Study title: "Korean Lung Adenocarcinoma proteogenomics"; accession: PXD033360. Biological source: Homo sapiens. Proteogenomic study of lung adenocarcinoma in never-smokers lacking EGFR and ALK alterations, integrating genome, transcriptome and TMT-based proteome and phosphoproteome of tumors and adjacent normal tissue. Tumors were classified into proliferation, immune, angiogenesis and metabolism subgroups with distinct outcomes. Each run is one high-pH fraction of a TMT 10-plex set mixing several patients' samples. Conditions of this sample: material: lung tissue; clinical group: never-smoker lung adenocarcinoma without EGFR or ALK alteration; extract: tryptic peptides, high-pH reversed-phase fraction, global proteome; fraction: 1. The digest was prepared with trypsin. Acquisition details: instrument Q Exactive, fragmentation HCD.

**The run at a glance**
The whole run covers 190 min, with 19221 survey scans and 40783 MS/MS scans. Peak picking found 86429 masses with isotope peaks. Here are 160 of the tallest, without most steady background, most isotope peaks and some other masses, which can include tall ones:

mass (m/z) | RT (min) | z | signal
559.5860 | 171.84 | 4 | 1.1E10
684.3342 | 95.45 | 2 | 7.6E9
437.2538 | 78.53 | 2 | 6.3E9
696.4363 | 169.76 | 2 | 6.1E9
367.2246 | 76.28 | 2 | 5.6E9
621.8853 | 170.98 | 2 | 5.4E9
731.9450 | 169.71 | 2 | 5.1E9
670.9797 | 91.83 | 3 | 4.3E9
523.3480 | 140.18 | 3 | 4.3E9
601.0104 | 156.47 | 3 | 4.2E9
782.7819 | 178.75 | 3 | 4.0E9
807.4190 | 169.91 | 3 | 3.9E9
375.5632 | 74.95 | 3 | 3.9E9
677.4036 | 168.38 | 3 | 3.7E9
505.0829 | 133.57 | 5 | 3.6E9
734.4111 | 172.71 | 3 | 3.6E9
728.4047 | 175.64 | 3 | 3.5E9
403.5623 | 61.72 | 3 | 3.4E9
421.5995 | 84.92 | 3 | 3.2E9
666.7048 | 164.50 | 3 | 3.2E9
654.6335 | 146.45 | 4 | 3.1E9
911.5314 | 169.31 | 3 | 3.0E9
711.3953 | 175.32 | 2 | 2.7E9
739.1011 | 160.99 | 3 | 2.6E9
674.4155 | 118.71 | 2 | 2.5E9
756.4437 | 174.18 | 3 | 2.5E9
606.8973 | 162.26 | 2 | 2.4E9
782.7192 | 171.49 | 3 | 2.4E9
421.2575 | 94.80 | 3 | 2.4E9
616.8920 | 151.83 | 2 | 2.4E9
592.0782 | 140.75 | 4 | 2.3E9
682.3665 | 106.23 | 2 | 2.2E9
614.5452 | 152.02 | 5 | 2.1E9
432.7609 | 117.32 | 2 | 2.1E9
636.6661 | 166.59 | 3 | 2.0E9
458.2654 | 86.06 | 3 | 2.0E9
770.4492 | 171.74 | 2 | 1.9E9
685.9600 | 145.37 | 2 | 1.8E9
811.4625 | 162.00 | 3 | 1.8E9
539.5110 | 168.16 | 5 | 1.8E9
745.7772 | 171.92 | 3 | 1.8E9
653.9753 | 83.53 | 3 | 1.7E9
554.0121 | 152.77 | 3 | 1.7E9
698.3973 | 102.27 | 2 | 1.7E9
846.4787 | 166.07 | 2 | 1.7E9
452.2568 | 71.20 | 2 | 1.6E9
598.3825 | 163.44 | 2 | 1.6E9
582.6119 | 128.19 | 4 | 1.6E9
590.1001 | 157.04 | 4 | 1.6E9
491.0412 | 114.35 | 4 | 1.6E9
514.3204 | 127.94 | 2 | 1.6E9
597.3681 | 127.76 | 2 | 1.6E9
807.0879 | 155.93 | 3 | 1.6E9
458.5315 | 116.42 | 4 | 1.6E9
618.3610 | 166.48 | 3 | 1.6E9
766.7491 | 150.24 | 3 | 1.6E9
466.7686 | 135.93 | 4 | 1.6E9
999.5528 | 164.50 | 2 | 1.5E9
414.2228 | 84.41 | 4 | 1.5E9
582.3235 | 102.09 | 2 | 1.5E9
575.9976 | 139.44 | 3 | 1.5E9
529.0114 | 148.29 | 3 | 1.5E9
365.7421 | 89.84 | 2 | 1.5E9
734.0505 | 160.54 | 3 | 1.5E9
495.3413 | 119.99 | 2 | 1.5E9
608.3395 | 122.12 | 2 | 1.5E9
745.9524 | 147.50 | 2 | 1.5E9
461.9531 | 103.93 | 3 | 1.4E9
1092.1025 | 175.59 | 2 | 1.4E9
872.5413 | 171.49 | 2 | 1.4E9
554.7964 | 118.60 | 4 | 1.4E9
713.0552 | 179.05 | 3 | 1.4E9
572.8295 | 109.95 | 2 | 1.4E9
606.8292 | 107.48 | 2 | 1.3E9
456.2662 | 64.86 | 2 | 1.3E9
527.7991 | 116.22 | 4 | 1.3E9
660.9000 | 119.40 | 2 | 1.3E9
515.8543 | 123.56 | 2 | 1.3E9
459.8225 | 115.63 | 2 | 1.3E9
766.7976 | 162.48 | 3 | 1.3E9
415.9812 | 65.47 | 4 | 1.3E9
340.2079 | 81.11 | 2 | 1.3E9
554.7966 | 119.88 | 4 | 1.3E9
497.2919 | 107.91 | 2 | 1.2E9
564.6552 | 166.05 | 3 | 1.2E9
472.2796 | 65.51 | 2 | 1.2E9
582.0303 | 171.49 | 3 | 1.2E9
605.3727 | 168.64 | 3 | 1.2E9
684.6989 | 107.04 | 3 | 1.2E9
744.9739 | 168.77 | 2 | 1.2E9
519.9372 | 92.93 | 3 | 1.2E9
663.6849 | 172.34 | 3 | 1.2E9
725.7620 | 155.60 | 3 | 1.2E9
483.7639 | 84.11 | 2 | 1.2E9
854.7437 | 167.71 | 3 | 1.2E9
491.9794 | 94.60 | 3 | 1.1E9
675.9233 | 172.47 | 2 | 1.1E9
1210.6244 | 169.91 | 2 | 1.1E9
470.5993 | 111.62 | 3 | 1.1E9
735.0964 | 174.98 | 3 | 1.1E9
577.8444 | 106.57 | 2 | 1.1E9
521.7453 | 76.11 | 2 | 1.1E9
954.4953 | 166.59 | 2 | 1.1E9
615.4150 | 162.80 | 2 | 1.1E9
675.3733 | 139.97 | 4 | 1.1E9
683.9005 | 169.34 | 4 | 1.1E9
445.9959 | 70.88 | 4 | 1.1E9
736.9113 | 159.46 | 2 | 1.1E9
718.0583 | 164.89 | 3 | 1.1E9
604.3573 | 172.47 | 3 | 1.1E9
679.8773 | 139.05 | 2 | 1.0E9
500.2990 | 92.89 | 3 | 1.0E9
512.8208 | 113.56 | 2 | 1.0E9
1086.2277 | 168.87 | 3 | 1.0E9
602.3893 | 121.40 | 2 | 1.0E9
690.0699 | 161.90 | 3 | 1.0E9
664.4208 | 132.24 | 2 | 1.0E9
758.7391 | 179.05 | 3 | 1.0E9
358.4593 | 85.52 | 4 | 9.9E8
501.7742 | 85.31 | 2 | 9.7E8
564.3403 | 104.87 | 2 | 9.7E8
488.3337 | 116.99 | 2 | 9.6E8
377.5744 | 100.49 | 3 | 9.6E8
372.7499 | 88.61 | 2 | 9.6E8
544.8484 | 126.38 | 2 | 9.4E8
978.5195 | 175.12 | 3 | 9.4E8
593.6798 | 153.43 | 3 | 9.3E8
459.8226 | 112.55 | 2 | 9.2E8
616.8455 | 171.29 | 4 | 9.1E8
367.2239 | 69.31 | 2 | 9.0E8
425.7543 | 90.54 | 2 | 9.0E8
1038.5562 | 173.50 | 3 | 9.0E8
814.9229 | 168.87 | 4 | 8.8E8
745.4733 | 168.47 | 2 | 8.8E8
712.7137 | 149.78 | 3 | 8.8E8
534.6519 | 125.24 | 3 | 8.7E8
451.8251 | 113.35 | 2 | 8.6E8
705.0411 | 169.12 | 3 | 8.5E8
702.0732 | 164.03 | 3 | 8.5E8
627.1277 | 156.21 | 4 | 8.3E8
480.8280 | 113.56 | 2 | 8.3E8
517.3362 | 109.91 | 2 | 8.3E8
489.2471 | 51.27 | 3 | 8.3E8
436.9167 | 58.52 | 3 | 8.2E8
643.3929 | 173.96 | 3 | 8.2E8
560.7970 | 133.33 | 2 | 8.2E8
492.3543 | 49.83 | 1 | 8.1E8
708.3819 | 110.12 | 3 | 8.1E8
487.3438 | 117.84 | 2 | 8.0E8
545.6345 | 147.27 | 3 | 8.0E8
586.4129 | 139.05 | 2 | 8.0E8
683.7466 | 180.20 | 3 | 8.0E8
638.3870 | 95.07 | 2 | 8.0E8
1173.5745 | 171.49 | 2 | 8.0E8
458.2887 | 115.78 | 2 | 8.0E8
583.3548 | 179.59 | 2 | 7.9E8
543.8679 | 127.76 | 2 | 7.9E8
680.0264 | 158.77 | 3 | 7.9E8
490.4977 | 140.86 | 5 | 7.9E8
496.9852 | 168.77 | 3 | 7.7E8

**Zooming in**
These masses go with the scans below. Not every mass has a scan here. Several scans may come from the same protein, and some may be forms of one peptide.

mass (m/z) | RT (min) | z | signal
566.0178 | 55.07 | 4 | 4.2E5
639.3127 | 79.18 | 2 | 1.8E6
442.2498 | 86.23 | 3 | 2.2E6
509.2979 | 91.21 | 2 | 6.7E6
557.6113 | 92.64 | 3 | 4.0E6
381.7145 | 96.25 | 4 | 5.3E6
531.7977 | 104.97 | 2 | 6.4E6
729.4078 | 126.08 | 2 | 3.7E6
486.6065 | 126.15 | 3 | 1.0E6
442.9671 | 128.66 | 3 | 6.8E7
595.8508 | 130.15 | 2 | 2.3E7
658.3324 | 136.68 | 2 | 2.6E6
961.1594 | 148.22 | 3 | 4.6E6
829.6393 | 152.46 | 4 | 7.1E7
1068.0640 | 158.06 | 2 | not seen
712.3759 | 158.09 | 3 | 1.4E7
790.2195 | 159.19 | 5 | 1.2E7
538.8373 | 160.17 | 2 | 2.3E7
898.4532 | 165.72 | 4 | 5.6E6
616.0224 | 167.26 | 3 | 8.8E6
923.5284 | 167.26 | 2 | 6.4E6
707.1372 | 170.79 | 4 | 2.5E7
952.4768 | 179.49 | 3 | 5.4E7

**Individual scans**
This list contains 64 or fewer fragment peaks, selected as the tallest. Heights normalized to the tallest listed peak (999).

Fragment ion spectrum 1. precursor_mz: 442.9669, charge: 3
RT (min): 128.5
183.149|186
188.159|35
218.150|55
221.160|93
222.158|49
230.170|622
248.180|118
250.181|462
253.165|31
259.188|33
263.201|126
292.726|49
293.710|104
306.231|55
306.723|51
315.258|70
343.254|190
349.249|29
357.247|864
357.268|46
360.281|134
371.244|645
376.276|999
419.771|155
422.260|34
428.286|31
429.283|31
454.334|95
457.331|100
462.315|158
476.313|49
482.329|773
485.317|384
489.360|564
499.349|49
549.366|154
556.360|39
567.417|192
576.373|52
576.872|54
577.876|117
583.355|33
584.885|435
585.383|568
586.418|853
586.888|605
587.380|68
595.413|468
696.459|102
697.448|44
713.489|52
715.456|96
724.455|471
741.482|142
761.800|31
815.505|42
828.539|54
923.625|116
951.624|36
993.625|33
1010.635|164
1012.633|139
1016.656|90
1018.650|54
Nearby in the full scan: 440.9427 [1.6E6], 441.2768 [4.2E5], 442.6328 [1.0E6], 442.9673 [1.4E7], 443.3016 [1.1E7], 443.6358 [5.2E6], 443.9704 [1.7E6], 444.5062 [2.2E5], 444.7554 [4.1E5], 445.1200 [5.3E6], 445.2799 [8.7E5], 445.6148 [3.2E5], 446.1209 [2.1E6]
Fragment matches:
376.276	y1+
489.360	y2+
586.418	y3+
293.710	y3++
715.456	y4+
828.539	y5+
343.254	b1+
250.181	b2++
306.723	b3++
741.482	b4+
371.244	b4++
419.771	b5++
951.624	b6+
476.313	b6++
697.448	y4-H2O+
482.329	b2-NH3+
595.413	b3-NH3+
724.455	b4-NH3+
315.258	a1+
713.489	a4+
923.625	a6+
230.170	whole tag
Call: [TMT6plex]-LRLEPLK[TMT6plex] - almost certain, 99%

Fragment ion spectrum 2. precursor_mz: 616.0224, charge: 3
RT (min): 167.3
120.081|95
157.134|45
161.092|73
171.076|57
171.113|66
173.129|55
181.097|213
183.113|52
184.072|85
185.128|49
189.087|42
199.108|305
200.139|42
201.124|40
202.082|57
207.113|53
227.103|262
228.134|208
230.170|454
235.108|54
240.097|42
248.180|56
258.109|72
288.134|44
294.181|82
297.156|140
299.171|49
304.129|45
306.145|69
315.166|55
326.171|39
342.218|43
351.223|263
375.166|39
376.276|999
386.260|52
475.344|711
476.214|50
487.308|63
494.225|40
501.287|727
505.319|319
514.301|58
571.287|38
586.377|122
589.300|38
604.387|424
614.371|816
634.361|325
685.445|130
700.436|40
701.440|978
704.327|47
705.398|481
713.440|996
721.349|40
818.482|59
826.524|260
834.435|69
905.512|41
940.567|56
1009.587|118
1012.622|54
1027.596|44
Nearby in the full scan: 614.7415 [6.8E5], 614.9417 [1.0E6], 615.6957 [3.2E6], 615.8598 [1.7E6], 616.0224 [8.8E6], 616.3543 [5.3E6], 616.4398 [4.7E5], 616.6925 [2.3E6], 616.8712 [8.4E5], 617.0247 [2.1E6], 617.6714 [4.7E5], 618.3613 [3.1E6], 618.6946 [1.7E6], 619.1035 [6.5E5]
Fragment matches:
376.276	y1+
475.344	y2+
604.387	y3+
701.440	y4+
351.223	y4++
1012.622	y7+
189.087	b2+
494.225	b5+
721.349	b7+
834.435	b8+
586.377	y3-H2O+
294.181	y3-NH3++
342.218	y4-H2O++
171.076	b2-H2O+
258.109	b3-H2O+
476.214	b5-H2O+
589.300	b6-H2O+
704.327	b7-NH3+
161.092	a2+
288.134	internal SFA-H2O
299.171	internal ALN
306.145	internal SFA
326.171	internal PEV
120.081	F immonium
230.170	whole tag
Call: TSSFALNLPTLPEVK[TMT6plex] - almost certain, 99%

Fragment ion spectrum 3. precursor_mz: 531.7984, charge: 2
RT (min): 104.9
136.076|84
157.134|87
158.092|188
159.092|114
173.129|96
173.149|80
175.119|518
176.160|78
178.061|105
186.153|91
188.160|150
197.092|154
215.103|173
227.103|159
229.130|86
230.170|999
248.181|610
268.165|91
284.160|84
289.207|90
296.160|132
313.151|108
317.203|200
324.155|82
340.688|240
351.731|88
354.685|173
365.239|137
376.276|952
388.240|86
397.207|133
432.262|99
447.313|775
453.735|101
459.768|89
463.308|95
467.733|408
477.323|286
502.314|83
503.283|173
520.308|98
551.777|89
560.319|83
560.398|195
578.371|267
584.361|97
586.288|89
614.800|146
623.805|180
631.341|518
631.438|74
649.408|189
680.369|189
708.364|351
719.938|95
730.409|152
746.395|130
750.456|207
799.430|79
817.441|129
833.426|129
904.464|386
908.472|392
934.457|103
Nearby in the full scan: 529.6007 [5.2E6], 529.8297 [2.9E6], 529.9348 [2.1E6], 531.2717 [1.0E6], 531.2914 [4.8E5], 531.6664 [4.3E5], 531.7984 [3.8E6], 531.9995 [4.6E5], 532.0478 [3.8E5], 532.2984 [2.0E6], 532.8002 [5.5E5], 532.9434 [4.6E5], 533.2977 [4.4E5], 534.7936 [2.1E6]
Fragment matches:
175.119	y1+
560.319	y5+
746.395	y6+
317.203	b1+
503.283	b2+
631.341	b3+
730.409	b4+
817.441	b5+
158.092	y1-NH3+
229.130	y2-NH3+
799.430	b5-H2O+
289.207	a1+
159.092	W immonium
230.170	whole tag
Call: [TMT6plex]-SWQVSAR - almost certain, 99%

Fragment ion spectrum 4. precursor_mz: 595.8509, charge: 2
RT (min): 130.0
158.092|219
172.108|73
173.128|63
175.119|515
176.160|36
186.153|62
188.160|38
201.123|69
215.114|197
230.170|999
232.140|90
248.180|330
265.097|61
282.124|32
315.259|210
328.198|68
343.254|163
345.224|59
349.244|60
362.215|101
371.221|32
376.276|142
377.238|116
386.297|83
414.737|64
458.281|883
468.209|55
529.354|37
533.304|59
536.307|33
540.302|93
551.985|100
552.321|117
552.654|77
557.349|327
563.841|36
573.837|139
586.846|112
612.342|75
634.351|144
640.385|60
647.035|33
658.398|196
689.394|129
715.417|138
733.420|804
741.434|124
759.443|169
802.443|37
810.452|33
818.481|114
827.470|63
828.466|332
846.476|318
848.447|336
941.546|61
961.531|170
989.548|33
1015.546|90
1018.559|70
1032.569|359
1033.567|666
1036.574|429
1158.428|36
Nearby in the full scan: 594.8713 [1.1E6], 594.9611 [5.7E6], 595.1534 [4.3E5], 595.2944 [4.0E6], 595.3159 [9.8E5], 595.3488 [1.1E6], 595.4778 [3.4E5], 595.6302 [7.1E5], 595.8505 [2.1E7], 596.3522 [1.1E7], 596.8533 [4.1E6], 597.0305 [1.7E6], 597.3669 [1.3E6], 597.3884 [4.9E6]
Fragment matches:
175.119	y1+
232.140	y2+
345.224	y3+
533.304	y5+
634.351	y6+
733.420	y7+
848.447	y8+
343.254	b1+
458.281	b2+
557.349	b3+
658.398	b4+
759.443	b5+
846.476	b6+
158.092	y1-NH3+
215.114	y2-NH3+
328.198	y3-NH3+
640.385	b4-H2O+
741.434	b5-H2O+
828.466	b6-H2O+
941.546	b7-H2O+
315.259	a1+
529.354	a3+
818.481	a6+
586.846	p-H2O++
173.128	internal VT-CO
201.123	internal VT
230.170	whole tag
Call: [TMT6plex]-LDVTTSIGR - almost certain, 99%

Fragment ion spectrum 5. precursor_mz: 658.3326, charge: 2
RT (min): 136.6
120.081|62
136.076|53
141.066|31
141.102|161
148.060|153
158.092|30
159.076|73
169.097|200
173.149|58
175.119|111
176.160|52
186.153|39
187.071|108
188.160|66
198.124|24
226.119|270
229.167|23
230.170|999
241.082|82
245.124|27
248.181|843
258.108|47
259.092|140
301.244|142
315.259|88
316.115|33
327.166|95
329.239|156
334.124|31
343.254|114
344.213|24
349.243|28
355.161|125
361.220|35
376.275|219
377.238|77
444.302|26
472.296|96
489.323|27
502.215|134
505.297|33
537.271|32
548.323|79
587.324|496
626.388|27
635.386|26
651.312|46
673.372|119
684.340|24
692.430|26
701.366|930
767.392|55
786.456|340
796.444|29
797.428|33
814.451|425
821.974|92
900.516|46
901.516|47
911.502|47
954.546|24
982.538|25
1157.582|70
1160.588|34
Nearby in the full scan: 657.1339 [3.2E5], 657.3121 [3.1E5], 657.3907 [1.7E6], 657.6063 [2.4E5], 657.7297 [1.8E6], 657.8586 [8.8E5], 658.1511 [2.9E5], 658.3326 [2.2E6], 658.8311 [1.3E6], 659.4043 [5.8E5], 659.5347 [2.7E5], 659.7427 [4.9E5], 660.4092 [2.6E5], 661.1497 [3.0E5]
Fragment matches:
148.060	y1+
334.124	y3+
502.215	y5+
343.254	b1+
472.296	b2+
587.324	b3+
701.366	b4+
814.451	b5+
911.502	b6+
982.538	b7+
259.092	y2-H2O+
316.115	y3-H2O+
684.340	b4-NH3+
796.444	b5-H2O+
797.428	b5-NH3+
315.259	a1+
444.302	a2+
673.372	a4+
786.456	a5+
954.546	a7+
226.119	internal PAG
258.108	internal AGE
355.161	internal PAGE
230.170	whole tag
Call: [TMT6plex]-IEDNLPAGEE - almost certain, 99%

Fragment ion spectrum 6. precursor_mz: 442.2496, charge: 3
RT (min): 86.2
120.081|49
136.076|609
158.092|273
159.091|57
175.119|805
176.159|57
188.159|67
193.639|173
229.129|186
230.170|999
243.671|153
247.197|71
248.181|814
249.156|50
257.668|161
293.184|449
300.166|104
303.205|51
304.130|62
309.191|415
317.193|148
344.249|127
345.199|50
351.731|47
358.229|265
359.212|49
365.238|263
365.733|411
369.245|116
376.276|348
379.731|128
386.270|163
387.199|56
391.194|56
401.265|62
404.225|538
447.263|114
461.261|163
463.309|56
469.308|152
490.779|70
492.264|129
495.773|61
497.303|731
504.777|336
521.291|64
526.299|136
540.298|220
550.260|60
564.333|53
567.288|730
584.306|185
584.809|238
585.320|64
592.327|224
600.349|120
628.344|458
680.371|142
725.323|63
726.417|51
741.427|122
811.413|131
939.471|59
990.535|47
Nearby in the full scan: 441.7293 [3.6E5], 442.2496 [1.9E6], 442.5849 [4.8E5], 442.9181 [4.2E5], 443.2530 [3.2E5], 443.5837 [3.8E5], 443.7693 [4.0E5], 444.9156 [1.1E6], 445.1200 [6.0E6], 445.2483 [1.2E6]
Fragment matches:
175.119	y1+
317.193	y3+
404.225	y4+
567.288	y5+
680.371	y6+
811.413	y7+
939.471	y8+
386.270	b1+
193.639	b1++
257.668	b2++
379.731	b4++
461.261	b5++
504.777	b6++
540.298	b7++
158.092	y1-NH3+
229.129	y2-NH3+
300.166	y3-NH3+
387.199	y4-NH3+
550.260	y5-NH3+
497.303	b2-NH3+
249.156	b2-NH3++
628.344	b3-NH3+
741.427	b4-NH3+
990.535	b6-H2O+
495.773	b6-H2O++
136.076	Y immonium
230.170	whole tag
Call: [TMT6plex]-RQMIYSAAR - almost certain, 99%

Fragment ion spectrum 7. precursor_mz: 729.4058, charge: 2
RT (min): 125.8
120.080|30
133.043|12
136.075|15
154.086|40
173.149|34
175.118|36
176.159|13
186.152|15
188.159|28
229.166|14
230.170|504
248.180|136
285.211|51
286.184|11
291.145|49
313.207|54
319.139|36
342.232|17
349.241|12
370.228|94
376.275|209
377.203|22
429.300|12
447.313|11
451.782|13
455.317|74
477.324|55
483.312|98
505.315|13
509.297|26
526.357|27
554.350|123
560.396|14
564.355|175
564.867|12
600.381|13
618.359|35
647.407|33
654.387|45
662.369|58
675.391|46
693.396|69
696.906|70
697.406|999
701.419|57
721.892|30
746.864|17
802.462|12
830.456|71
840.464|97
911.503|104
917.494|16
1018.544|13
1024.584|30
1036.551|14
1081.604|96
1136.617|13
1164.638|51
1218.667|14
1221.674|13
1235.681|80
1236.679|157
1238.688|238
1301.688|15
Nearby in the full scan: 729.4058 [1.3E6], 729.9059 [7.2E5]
Fragment matches:
376.275	y1+
477.324	y2+
564.355	y3+
693.396	y4+
840.464	y5+
911.503	y6+
1024.584	y7+
1081.604	y8+
377.203	b1+
675.391	y4-H2O+
370.228	b2-CH4SO+
483.312	b3-CH4SO+
554.350	b4-CH4SO+
701.419	b5-CH4SO+
830.456	b6-CH4SO+
917.494	b7-CH4SO+
1018.544	b8-CH4SO+
697.406	p-CH4SO++
120.080	F immonium
230.170	whole tag
Call: [TMT6plex]-M[Oxidation]GLAFESTK[TMT6plex] - almost certain, 99%

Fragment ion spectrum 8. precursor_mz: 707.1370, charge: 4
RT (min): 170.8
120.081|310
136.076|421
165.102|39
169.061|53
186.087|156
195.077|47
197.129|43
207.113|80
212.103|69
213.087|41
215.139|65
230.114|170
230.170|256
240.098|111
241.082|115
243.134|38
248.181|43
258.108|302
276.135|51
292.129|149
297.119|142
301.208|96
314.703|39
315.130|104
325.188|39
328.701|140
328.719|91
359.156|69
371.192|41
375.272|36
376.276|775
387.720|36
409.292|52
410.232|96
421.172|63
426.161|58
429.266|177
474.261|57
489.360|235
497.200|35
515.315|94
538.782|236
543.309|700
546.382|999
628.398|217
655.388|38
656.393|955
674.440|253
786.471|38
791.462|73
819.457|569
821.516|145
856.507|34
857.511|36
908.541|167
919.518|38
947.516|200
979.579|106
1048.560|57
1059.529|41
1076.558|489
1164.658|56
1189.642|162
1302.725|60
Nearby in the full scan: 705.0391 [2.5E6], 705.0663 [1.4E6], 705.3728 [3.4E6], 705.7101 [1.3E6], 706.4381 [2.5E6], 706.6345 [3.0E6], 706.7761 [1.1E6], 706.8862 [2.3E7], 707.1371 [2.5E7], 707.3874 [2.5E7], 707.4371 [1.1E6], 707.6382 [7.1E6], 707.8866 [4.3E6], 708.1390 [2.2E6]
Fragment matches:
376.276	y1+
489.360	y2+
546.382	y3+
674.440	y4+
821.516	y5+
908.541	y6+
979.579	y7+
1164.658	y9+
301.208	b1+
429.266	b2+
543.309	b3+
656.393	b4+
819.457	b5+
947.516	b6+
1076.558	b7+
1189.642	b8+
1302.725	b9+
1059.529	b7-NH3+
515.315	a3+
628.398	a4+
791.462	a5+
919.518	a6+
1048.560	a7+
186.087	internal GQ
197.129	internal LT-H2O
212.103	internal TQ-H2O
215.139	internal LT
230.114	internal TQ
240.098	internal QE-H2O
243.134	internal EL
258.108	internal QE
276.135	internal FQ
292.129	internal YQ
297.119	internal QEG-H2O
315.130	internal QEG
359.156	internal TQE
371.192	internal QEL
421.172	internal YQE
120.081	F immonium
136.076	Y immonium
230.170	whole tag
Call: [TMT6plex]-AQNLYQELLTQEGQASFQGLK[TMT6plex] via the M+1 peak - almost certain, 99%

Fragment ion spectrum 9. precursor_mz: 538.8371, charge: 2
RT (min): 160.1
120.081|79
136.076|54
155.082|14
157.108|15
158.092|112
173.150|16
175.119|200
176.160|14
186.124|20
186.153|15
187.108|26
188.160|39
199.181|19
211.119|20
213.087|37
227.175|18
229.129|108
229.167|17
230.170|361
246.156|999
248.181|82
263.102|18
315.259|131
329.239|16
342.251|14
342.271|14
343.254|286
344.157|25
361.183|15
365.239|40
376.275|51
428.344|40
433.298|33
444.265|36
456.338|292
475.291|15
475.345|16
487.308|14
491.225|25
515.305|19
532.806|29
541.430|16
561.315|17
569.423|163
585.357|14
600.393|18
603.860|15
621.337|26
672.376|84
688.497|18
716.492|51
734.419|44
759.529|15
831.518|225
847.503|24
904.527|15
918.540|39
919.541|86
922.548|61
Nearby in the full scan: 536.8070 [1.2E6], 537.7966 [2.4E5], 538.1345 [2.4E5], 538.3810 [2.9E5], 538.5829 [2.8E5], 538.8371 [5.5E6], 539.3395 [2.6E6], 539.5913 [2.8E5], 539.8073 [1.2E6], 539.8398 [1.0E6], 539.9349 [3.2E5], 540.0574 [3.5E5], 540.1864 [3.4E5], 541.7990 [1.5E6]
Fragment matches:
175.119	y1+
246.156	y2+
361.183	y3+
621.337	y5+
734.419	y6+
343.254	b1+
456.338	b2+
569.423	b3+
716.492	b4+
831.518	b5+
157.108	y1-H2O+
158.092	y1-NH3+
229.129	y2-NH3+
344.157	y3-NH3+
491.225	y4-NH3+
315.259	a1+
428.344	a2+
541.430	a3+
688.497	a4+
199.181	internal II-CO
227.175	internal II
263.102	internal FD
120.081	F immonium
230.170	whole tag
Call: [TMT6plex]-LIIFDAR - almost certain, 99%

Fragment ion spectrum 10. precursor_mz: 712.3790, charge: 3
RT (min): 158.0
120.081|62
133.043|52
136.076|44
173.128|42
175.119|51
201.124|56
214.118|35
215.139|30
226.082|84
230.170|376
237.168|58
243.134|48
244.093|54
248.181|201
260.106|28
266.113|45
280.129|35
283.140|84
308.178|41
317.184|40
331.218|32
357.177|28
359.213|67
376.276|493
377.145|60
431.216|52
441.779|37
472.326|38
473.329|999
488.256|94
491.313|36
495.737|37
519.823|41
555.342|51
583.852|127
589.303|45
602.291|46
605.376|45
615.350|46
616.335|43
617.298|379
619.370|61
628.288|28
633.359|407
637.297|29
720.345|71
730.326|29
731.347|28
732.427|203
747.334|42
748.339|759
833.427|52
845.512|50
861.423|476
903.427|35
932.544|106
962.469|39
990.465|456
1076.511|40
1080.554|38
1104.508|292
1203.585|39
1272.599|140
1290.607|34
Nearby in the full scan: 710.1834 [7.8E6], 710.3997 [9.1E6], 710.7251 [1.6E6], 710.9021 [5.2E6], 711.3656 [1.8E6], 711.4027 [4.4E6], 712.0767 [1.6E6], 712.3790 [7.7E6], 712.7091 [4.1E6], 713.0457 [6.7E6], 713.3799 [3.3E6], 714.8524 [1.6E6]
Fragment matches:
376.276	y1+
473.329	y2+
237.168	y2++
633.359	y3+
317.184	y3++
732.427	y4+
845.512	y5+
932.544	y6+
359.213	b1+
488.256	b2+
617.298	b3+
748.339	b4+
861.423	b5+
990.465	b6+
1104.508	b7+
1203.585	b8+
1290.607	b9+
615.350	y3-H2O+
616.335	y3-NH3+
730.326	b4-H2O+
1272.599	b9-H2O+
331.218	a1+
589.303	a3+
720.345	a4+
833.427	a5+
962.469	a6+
1076.511	a7+
173.128	internal SL-CO
201.124	internal SL
214.118	internal NV
215.139	internal LE-CO
226.082	internal EN-H2O
243.134	internal LE
244.093	internal EN
260.106	internal VC[Carbamidomethyl]
357.177	internal LEN
133.043	C(cam) immonium
230.170	whole tag
Call: [TMT6plex]-EEEMLENVSLVC[Carbamidomethyl]PK[TMT6plex] - almost certain, 99%

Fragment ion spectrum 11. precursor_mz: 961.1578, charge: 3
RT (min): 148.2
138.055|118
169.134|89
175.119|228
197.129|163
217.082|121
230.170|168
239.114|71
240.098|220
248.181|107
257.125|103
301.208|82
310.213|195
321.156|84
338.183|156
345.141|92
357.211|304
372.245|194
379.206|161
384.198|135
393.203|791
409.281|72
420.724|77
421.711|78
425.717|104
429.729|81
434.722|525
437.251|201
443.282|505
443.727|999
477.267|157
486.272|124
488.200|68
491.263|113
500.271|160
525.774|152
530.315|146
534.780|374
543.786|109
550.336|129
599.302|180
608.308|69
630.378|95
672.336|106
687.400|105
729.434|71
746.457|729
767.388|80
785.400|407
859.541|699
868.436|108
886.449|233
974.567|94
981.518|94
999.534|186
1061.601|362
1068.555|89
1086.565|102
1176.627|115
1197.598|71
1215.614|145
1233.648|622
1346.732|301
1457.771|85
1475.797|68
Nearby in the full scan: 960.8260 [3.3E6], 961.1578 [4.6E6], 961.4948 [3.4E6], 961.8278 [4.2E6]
Fragment matches:
175.119	y1+
338.183	y2+
437.251	y3+
550.336	y4+
746.457	y6+
859.541	y7+
974.567	y8+
1061.601	y9+
1176.627	y10+
1233.648	y11+
1346.732	y12+
301.208	b1+
372.245	b2+
443.282	b3+
530.315	b4+
321.156	y2-NH3+
729.434	y6-NH3+
1457.771	y13-NH3+
785.400	b7-CH4SO+
886.449	b8-CH4SO+
999.534	b9-CH4SO+
1086.565	b10-CH4SO+
1215.614	b11-CH4SO+
310.213	internal IPV
345.141	internal SEQ
409.281	internal PVIV
230.170	whole tag
Call: [TMT6plex]-AAASM[Oxidation]GDTLSEQQLGDSDIPVIVYR - almost certain, 99%

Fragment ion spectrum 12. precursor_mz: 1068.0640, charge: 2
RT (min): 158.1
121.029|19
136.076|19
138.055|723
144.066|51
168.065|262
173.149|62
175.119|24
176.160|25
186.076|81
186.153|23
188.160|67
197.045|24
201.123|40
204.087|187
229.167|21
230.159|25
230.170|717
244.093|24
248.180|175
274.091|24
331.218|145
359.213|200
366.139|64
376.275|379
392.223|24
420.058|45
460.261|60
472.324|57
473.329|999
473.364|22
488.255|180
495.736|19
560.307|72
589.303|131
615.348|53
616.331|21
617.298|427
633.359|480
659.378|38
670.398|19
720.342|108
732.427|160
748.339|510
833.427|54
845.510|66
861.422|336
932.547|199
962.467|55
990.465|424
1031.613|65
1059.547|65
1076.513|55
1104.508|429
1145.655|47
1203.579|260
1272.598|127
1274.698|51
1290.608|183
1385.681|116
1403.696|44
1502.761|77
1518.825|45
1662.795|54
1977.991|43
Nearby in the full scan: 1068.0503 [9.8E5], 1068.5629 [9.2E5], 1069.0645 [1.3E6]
Same neutral mass as scan 10, in a different charge state and at about the same time. Shared peaks include scan 10's b8+, b9+, y1+, y2+, y3+, y4+, y5+ and y6+.
Fragment matches:
376.275	y1+
473.329	y2+
633.359	y3+
732.427	y4+
845.510	y5+
932.547	y6+
1031.613	y7+
1145.655	y8+
1274.698	y9+
1518.825	y11+
359.213	b1+
488.255	b2+
617.298	b3+
748.339	b4+
861.422	b5+
990.465	b6+
1104.508	b7+
1203.579	b8+
1290.608	b9+
1403.696	b10+
1502.761	b11+
1662.795	b12+
615.348	y3-H2O+
616.331	y3-NH3+
1272.598	b9-H2O+
1385.681	b10-H2O+
331.218	a1+
460.261	a2+
589.303	a3+
720.342	a4+
833.427	a5+
962.467	a6+
1076.513	a7+
1059.547	p-NH3++
201.123	internal SL
244.093	internal EN
230.170	whole tag
Call: [TMT6plex]-EEEMLENVSLVC[Carbamidomethyl]PK[TMT6plex] - almost certain, 99%

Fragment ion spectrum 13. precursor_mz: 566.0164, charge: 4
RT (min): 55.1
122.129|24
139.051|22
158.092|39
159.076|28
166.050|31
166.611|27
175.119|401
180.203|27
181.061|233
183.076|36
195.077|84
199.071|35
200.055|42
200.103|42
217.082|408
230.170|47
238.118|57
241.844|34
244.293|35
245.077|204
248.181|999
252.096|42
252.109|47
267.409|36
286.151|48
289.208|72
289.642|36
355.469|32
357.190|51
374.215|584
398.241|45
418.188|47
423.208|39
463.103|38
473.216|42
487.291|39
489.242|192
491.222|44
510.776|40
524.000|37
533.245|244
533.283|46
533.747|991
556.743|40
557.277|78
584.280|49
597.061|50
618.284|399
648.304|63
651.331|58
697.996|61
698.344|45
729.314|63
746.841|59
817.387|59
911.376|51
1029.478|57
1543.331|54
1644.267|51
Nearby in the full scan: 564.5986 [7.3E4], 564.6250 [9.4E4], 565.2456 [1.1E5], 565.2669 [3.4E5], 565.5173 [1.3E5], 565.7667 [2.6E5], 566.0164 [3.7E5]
Fragment matches:
175.119	y1+
374.215	y3+
489.242	y4+
618.284	y5+
817.387	y7+
584.280	b8++
158.092	y1-NH3+
286.151	y2-NH3+
357.190	y3-NH3+
729.314	y6-NH3+
230.170	whole tag
Call: [TMT6plex]-DENQSINHQM[Oxidation]AQEDAQR via the M+2 peak - highly likely, 90%

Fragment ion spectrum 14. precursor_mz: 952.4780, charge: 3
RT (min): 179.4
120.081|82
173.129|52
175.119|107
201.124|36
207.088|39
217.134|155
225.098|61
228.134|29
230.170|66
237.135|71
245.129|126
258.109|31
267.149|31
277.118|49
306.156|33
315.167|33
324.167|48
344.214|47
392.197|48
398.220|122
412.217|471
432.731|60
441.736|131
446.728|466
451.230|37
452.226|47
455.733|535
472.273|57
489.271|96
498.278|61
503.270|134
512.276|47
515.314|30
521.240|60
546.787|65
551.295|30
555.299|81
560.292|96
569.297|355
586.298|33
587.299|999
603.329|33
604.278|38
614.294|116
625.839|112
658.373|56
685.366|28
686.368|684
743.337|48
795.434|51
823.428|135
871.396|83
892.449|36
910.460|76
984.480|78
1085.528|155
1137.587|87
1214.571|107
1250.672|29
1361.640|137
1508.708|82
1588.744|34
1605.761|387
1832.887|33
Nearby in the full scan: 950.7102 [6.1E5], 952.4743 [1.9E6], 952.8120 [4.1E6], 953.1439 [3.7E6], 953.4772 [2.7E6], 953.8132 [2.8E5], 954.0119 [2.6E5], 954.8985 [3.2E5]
Fragment matches:
175.119	y1+
451.230	y3+
614.294	y4+
743.337	y5+
871.396	y6+
984.480	y7+
1085.528	y8+
1214.571	y9+
1361.640	y10+
1508.708	y11+
1605.761	y12+
1832.887	y14+
344.214	b1+
472.273	b2+
587.299	b3+
686.368	b4+
823.428	b5+
412.217	b5++
910.460	b6+
455.733	b6++
512.276	b7++
1137.587	b8+
569.297	b8++
1250.672	b9+
625.839	b9++
1588.744	y12-NH3+
892.449	b6-H2O+
446.728	b6-H2O++
503.270	b7-H2O++
560.292	b8-H2O++
658.373	a4+
795.434	a5+
173.129	internal SI-CO
201.124	internal SI
207.088	internal HS-H2O
217.134	internal PF-CO
225.098	internal HS
228.134	internal IN
237.135	internal VH
245.129	internal PF
258.109	internal QE
277.118	internal FE
306.156	internal VHS-H2O
315.167	internal SIN
324.167	internal VHS
392.197	internal PFF
452.226	internal HSIN
521.240	internal PFFE
120.081	F immonium
230.170	whole tag
Call: [TMT6plex]-NQDVHSINLPFFETLQEYFER - almost certain, 99%

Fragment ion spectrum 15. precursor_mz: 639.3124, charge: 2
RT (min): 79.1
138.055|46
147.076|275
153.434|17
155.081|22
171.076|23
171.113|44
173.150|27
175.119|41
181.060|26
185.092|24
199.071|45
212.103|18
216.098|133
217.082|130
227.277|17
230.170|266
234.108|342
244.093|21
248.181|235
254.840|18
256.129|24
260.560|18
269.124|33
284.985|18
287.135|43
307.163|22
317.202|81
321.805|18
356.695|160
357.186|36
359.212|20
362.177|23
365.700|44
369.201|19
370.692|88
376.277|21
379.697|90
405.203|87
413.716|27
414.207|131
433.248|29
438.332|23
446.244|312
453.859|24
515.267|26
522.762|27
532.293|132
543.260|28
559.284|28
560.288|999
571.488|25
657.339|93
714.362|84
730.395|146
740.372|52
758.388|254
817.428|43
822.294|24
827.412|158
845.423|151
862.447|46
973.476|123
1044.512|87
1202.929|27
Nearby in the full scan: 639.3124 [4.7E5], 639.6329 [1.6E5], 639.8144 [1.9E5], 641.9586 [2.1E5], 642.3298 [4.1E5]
Fragment matches:
147.076	y1+
234.108	y2+
317.202	b1+
446.244	b2+
560.288	b3+
657.339	b4+
758.388	b5+
845.423	b6+
973.476	b7+
1044.512	b8+
216.098	y2-H2O+
217.082	y2-NH3+
287.135	y3-H2O+
543.260	b3-NH3+
740.372	b5-H2O+
827.412	b6-H2O+
532.293	a3+
730.395	a5+
817.428	a6+
212.103	internal NP
244.093	internal EN
230.170	whole tag
Call: [TMT6plex]-SENPTSQASQ - almost certain, 99%

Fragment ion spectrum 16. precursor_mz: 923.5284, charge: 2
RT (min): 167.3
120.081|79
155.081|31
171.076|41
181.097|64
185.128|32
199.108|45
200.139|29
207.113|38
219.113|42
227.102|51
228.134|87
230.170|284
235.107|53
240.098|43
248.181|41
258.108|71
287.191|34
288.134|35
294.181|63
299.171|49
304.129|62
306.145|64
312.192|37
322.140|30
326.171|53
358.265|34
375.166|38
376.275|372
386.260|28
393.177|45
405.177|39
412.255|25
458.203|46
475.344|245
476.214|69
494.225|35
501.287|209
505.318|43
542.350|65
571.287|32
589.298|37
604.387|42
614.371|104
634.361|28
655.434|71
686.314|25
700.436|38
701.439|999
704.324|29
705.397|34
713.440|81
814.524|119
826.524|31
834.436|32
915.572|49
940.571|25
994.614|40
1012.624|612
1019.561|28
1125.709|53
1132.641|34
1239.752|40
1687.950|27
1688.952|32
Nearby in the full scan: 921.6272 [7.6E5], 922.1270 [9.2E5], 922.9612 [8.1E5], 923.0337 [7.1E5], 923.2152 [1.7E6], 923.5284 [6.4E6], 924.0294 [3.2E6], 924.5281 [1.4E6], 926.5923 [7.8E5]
Same neutral mass as scan 2, in a different charge state and at about the same time. The peaks in common include that scan's b5+, b8+, y1+, y2+, y3+, y4+ and y7+.
Fragment matches:
376.275	y1+
475.344	y2+
604.387	y3+
701.439	y4+
814.524	y5+
915.572	y6+
1012.624	y7+
1125.709	y8+
1239.752	y9+
494.225	b5+
834.436	b8+
358.265	y1-H2O+
994.614	y7-H2O+
171.076	b2-H2O+
258.108	b3-H2O+
405.177	b4-H2O+
476.214	b5-H2O+
589.298	b6-H2O+
704.324	b7-NH3+
181.097	internal PT-H2O
185.128	internal AL
199.108	internal PT
200.139	internal LN-CO
207.113	internal SF-CO
219.113	internal FA
227.102	internal PE
228.134	internal LN
235.107	internal SF
288.134	internal SFA-H2O
294.181	internal LPT-H2O
299.171	internal ALN
304.129	internal SSF-H2O
306.145	internal SFA
312.192	internal LPT
322.140	internal SSF
326.171	internal PEV
393.177	internal SSFA
412.255	internal ALNL
120.081	F immonium
230.170	whole tag
Call: TSSFALNLPTLPEVK[TMT6plex] - almost certain, 99%

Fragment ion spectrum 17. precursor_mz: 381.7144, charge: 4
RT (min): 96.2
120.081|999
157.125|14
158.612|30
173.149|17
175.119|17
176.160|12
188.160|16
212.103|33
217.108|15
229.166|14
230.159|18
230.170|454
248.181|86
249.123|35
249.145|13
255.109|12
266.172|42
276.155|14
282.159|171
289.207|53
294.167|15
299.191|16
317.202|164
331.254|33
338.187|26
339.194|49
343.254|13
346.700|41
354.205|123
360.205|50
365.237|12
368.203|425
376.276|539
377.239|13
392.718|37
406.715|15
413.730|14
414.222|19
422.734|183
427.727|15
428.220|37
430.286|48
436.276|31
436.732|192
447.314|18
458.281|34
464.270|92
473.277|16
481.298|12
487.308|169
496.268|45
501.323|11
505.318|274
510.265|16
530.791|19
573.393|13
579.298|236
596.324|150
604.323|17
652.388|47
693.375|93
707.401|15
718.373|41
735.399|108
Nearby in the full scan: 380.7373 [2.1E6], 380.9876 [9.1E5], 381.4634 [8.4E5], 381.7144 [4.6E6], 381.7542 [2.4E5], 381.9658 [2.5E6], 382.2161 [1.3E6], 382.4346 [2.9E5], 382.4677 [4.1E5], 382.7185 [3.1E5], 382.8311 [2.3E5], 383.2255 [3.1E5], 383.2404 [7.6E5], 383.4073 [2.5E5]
Fragment matches:
376.276	y1+
505.318	y2+
652.388	y3+
473.277	y5++
530.791	y6++
604.323	y7++
317.202	b1+
464.270	b2+
579.298	b3+
735.399	b4+
368.203	b4++
436.732	b5++
510.265	b6++
487.308	y2-H2O+
718.373	b4-NH3+
427.727	b5-H2O++
428.220	b5-NH3++
289.207	a1+
436.276	a2+
707.401	a4+
266.172	internal RH-CO
294.167	internal RH
120.081	F immonium
230.170	whole tag
Call: [TMT6plex]-SFDRHFEK[TMT6plex] - almost certain, 99%

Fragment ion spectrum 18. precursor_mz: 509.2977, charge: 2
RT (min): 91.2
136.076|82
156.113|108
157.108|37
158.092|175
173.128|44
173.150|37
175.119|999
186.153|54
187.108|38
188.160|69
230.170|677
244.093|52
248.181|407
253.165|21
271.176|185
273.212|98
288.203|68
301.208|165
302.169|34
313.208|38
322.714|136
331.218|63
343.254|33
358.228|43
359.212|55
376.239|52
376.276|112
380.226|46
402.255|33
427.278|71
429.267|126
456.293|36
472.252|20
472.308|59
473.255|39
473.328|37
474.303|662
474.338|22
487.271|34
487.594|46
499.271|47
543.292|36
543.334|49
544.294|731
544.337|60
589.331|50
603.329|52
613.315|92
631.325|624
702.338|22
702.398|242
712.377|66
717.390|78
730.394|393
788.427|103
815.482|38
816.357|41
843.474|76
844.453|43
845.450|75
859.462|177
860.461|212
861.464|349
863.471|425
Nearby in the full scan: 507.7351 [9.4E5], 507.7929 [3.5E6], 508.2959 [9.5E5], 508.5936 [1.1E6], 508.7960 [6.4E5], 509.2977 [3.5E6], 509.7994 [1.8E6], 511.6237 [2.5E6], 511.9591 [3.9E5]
Fragment matches:
175.119	y1+
288.203	y2+
474.303	y4+
589.331	y5+
717.390	y6+
301.208	b1+
429.267	b2+
544.294	b3+
631.325	b4+
730.394	b5+
843.474	b6+
157.108	y1-H2O+
158.092	y1-NH3+
271.176	y2-NH3+
456.293	y4-H2O+
613.315	b4-H2O+
712.377	b5-H2O+
273.212	a1+
603.329	a4+
702.398	a5+
815.482	a6+
187.108	internal SV
244.093	internal QD
230.170	whole tag
Call: [TMT6plex]-AQDSVLR - almost certain, 99%

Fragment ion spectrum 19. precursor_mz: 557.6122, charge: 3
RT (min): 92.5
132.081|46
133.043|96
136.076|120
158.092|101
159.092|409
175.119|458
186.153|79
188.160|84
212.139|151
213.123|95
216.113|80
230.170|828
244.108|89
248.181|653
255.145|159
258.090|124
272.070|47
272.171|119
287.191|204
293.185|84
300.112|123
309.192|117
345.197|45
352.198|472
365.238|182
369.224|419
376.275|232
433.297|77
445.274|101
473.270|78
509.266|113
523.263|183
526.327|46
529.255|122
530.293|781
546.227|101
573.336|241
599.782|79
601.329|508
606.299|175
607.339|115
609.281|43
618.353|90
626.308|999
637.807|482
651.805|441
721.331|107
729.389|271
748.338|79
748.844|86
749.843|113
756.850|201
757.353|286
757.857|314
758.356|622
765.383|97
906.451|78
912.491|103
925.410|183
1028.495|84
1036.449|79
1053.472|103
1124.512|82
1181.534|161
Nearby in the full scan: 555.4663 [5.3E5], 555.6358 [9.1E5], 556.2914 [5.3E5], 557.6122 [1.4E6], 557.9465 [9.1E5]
Fragment matches:
175.119	y1+
272.171	y2+
369.224	y3+
529.255	y4+
626.308	y5+
599.782	y10++
287.191	b1+
473.270	b2+
530.293	b3+
601.329	b4+
729.389	b5+
523.263	b7++
651.805	b9++
158.092	y1-NH3+
255.145	y2-NH3+
352.198	y3-NH3+
609.281	y5-NH3+
765.383	y6-NH3+
925.410	y7-NH3+
1053.472	y8-NH3+
1124.512	y9-NH3+
1181.534	y10-NH3+
1028.495	b7-NH3+
445.274	a2+
573.336	a4+
216.113	internal WG-CO
244.108	internal WG
258.090	internal PC[Carbamidomethyl]
133.043	C(cam) immonium
159.092	W immonium
230.170	whole tag
Call: [TMT6plex]-GWGAQC[Carbamidomethyl]RPC[Carbamidomethyl]PPR - almost certain, 99%

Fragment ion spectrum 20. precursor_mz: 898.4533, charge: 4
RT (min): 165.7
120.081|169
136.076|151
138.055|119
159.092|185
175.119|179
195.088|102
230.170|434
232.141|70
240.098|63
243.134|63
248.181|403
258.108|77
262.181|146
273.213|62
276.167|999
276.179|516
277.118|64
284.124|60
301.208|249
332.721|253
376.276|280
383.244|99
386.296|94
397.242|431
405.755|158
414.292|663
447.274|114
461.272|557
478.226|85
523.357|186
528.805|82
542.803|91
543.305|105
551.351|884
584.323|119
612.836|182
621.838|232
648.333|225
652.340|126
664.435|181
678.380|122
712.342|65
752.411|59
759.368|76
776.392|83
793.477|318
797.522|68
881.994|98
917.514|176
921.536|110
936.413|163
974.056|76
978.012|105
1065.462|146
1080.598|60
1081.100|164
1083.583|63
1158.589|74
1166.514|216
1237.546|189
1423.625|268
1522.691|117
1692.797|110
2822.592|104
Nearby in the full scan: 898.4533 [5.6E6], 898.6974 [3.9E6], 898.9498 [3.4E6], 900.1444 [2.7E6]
Fragment matches:
175.119	y1+
276.167	y2+
478.226	y4+
648.333	y6+
776.392	y7+
936.413	y8+
1065.462	y9+
1166.514	y10+
1237.546	y11+
1423.625	y12+
1522.691	y13+
1692.797	y15+
301.208	b1+
414.292	b2+
551.351	b3+
276.179	b3++
664.435	b4+
332.721	b4++
793.477	b5+
397.242	b5++
921.536	b6+
461.272	b6++
542.803	b7++
621.838	b9++
678.380	b10++
1083.583	b17++
759.368	y7-NH3+
584.323	b8-H2O++
612.836	b9-H2O++
273.213	a1+
386.296	a2+
523.357	a3+
195.088	internal HG
240.098	internal EQ-H2O
243.134	internal LE
258.108	internal EQ
277.118	internal FE
120.081	F immonium
136.076	Y immonium
159.092	W immonium
230.170	whole tag
543.305	b7++ isotope
Call: [TMT6plex]-ALHLEQYTGLFEQHGLVWATEC[Carbamidomethyl]QGLSDTR via the M+2 peak - almost certain, 99%

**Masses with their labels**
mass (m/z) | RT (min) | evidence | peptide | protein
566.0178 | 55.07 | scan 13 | [TMT6plex]-DENQSINHQM[Oxidation]AQEDAQR via the M+2 peak | ANXA7
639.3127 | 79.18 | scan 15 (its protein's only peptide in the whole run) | [TMT6plex]-SENPTSQASQ | LDB1 (rests on one peptide)
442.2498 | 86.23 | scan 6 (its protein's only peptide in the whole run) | [TMT6plex]-RQMIYSAAR | PRRC1 (rests on one peptide)
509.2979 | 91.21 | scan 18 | [TMT6plex]-AQDSVLR | SMC4
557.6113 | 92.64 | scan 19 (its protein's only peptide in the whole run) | [TMT6plex]-GWGAQC[Carbamidomethyl]RPC[Carbamidomethyl]PPR | LTBP3 (rests on one peptide)
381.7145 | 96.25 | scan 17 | [TMT6plex]-SFDRHFEK[TMT6plex] | APOB
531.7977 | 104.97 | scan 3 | [TMT6plex]-SWQVSAR | APOB
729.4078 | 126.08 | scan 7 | [TMT6plex]-M[Oxidation]GLAFESTK[TMT6plex] | APOB
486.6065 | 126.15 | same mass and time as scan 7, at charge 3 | [TMT6plex]-M[Oxidation]GLAFESTK[TMT6plex] | APOB
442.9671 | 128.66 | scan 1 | [TMT6plex]-LRLEPLK[TMT6plex] | APOB
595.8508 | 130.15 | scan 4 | [TMT6plex]-LDVTTSIGR | APOB
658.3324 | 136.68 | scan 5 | [TMT6plex]-IEDNLPAGEE | TRAPPC3
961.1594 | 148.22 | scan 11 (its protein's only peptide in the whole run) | [TMT6plex]-AAASM[Oxidation]GDTLSEQQLGDSDIPVIVYR | ARAP1 (rests on one peptide)
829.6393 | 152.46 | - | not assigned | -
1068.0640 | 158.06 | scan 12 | [TMT6plex]-EEEMLENVSLVC[Carbamidomethyl]PK[TMT6plex] | APOB
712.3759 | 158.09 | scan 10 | [TMT6plex]-EEEMLENVSLVC[Carbamidomethyl]PK[TMT6plex] | APOB
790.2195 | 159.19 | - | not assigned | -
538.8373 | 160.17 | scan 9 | [TMT6plex]-LIIFDAR | MTMR1
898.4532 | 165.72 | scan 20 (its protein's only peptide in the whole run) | [TMT6plex]-ALHLEQYTGLFEQHGLVWATEC[Carbamidomethyl]QGLSDTR via the M+2 peak | ARAP1 (rests on one peptide)
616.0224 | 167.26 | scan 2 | TSSFALNLPTLPEVK[TMT6plex] | APOB
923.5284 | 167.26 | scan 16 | TSSFALNLPTLPEVK[TMT6plex] | APOB
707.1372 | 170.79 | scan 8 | [TMT6plex]-AQNLYQELLTQEGQASFQGLK[TMT6plex] via the M+1 peak | APOB
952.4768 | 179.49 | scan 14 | [TMT6plex]-NQDVHSINLPFFETLQEYFER | APOB

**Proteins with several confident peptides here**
- Scans 1, 2, 3, 4, 7, 8, 10, 12, 14, 16 and 17: 9 peptides of Apolipoprotein B-100 (APOB, P04114). These scans cover residues 28-41, 306-314, 1814-1820, 2063-2083, 3086-3092, 3203-3210, 3690-3698, 3776-3790 and 4148-4168 of its 4563 residues.
- Scans 11 and 20: 2 peptides of Arf-GAP with Rho-GAP domain, ANK repeat and PH domain-containing protein 1 (ARAP1, Q96P48). These scans cover residues 17-45 and 952-976 of its 1450 residues.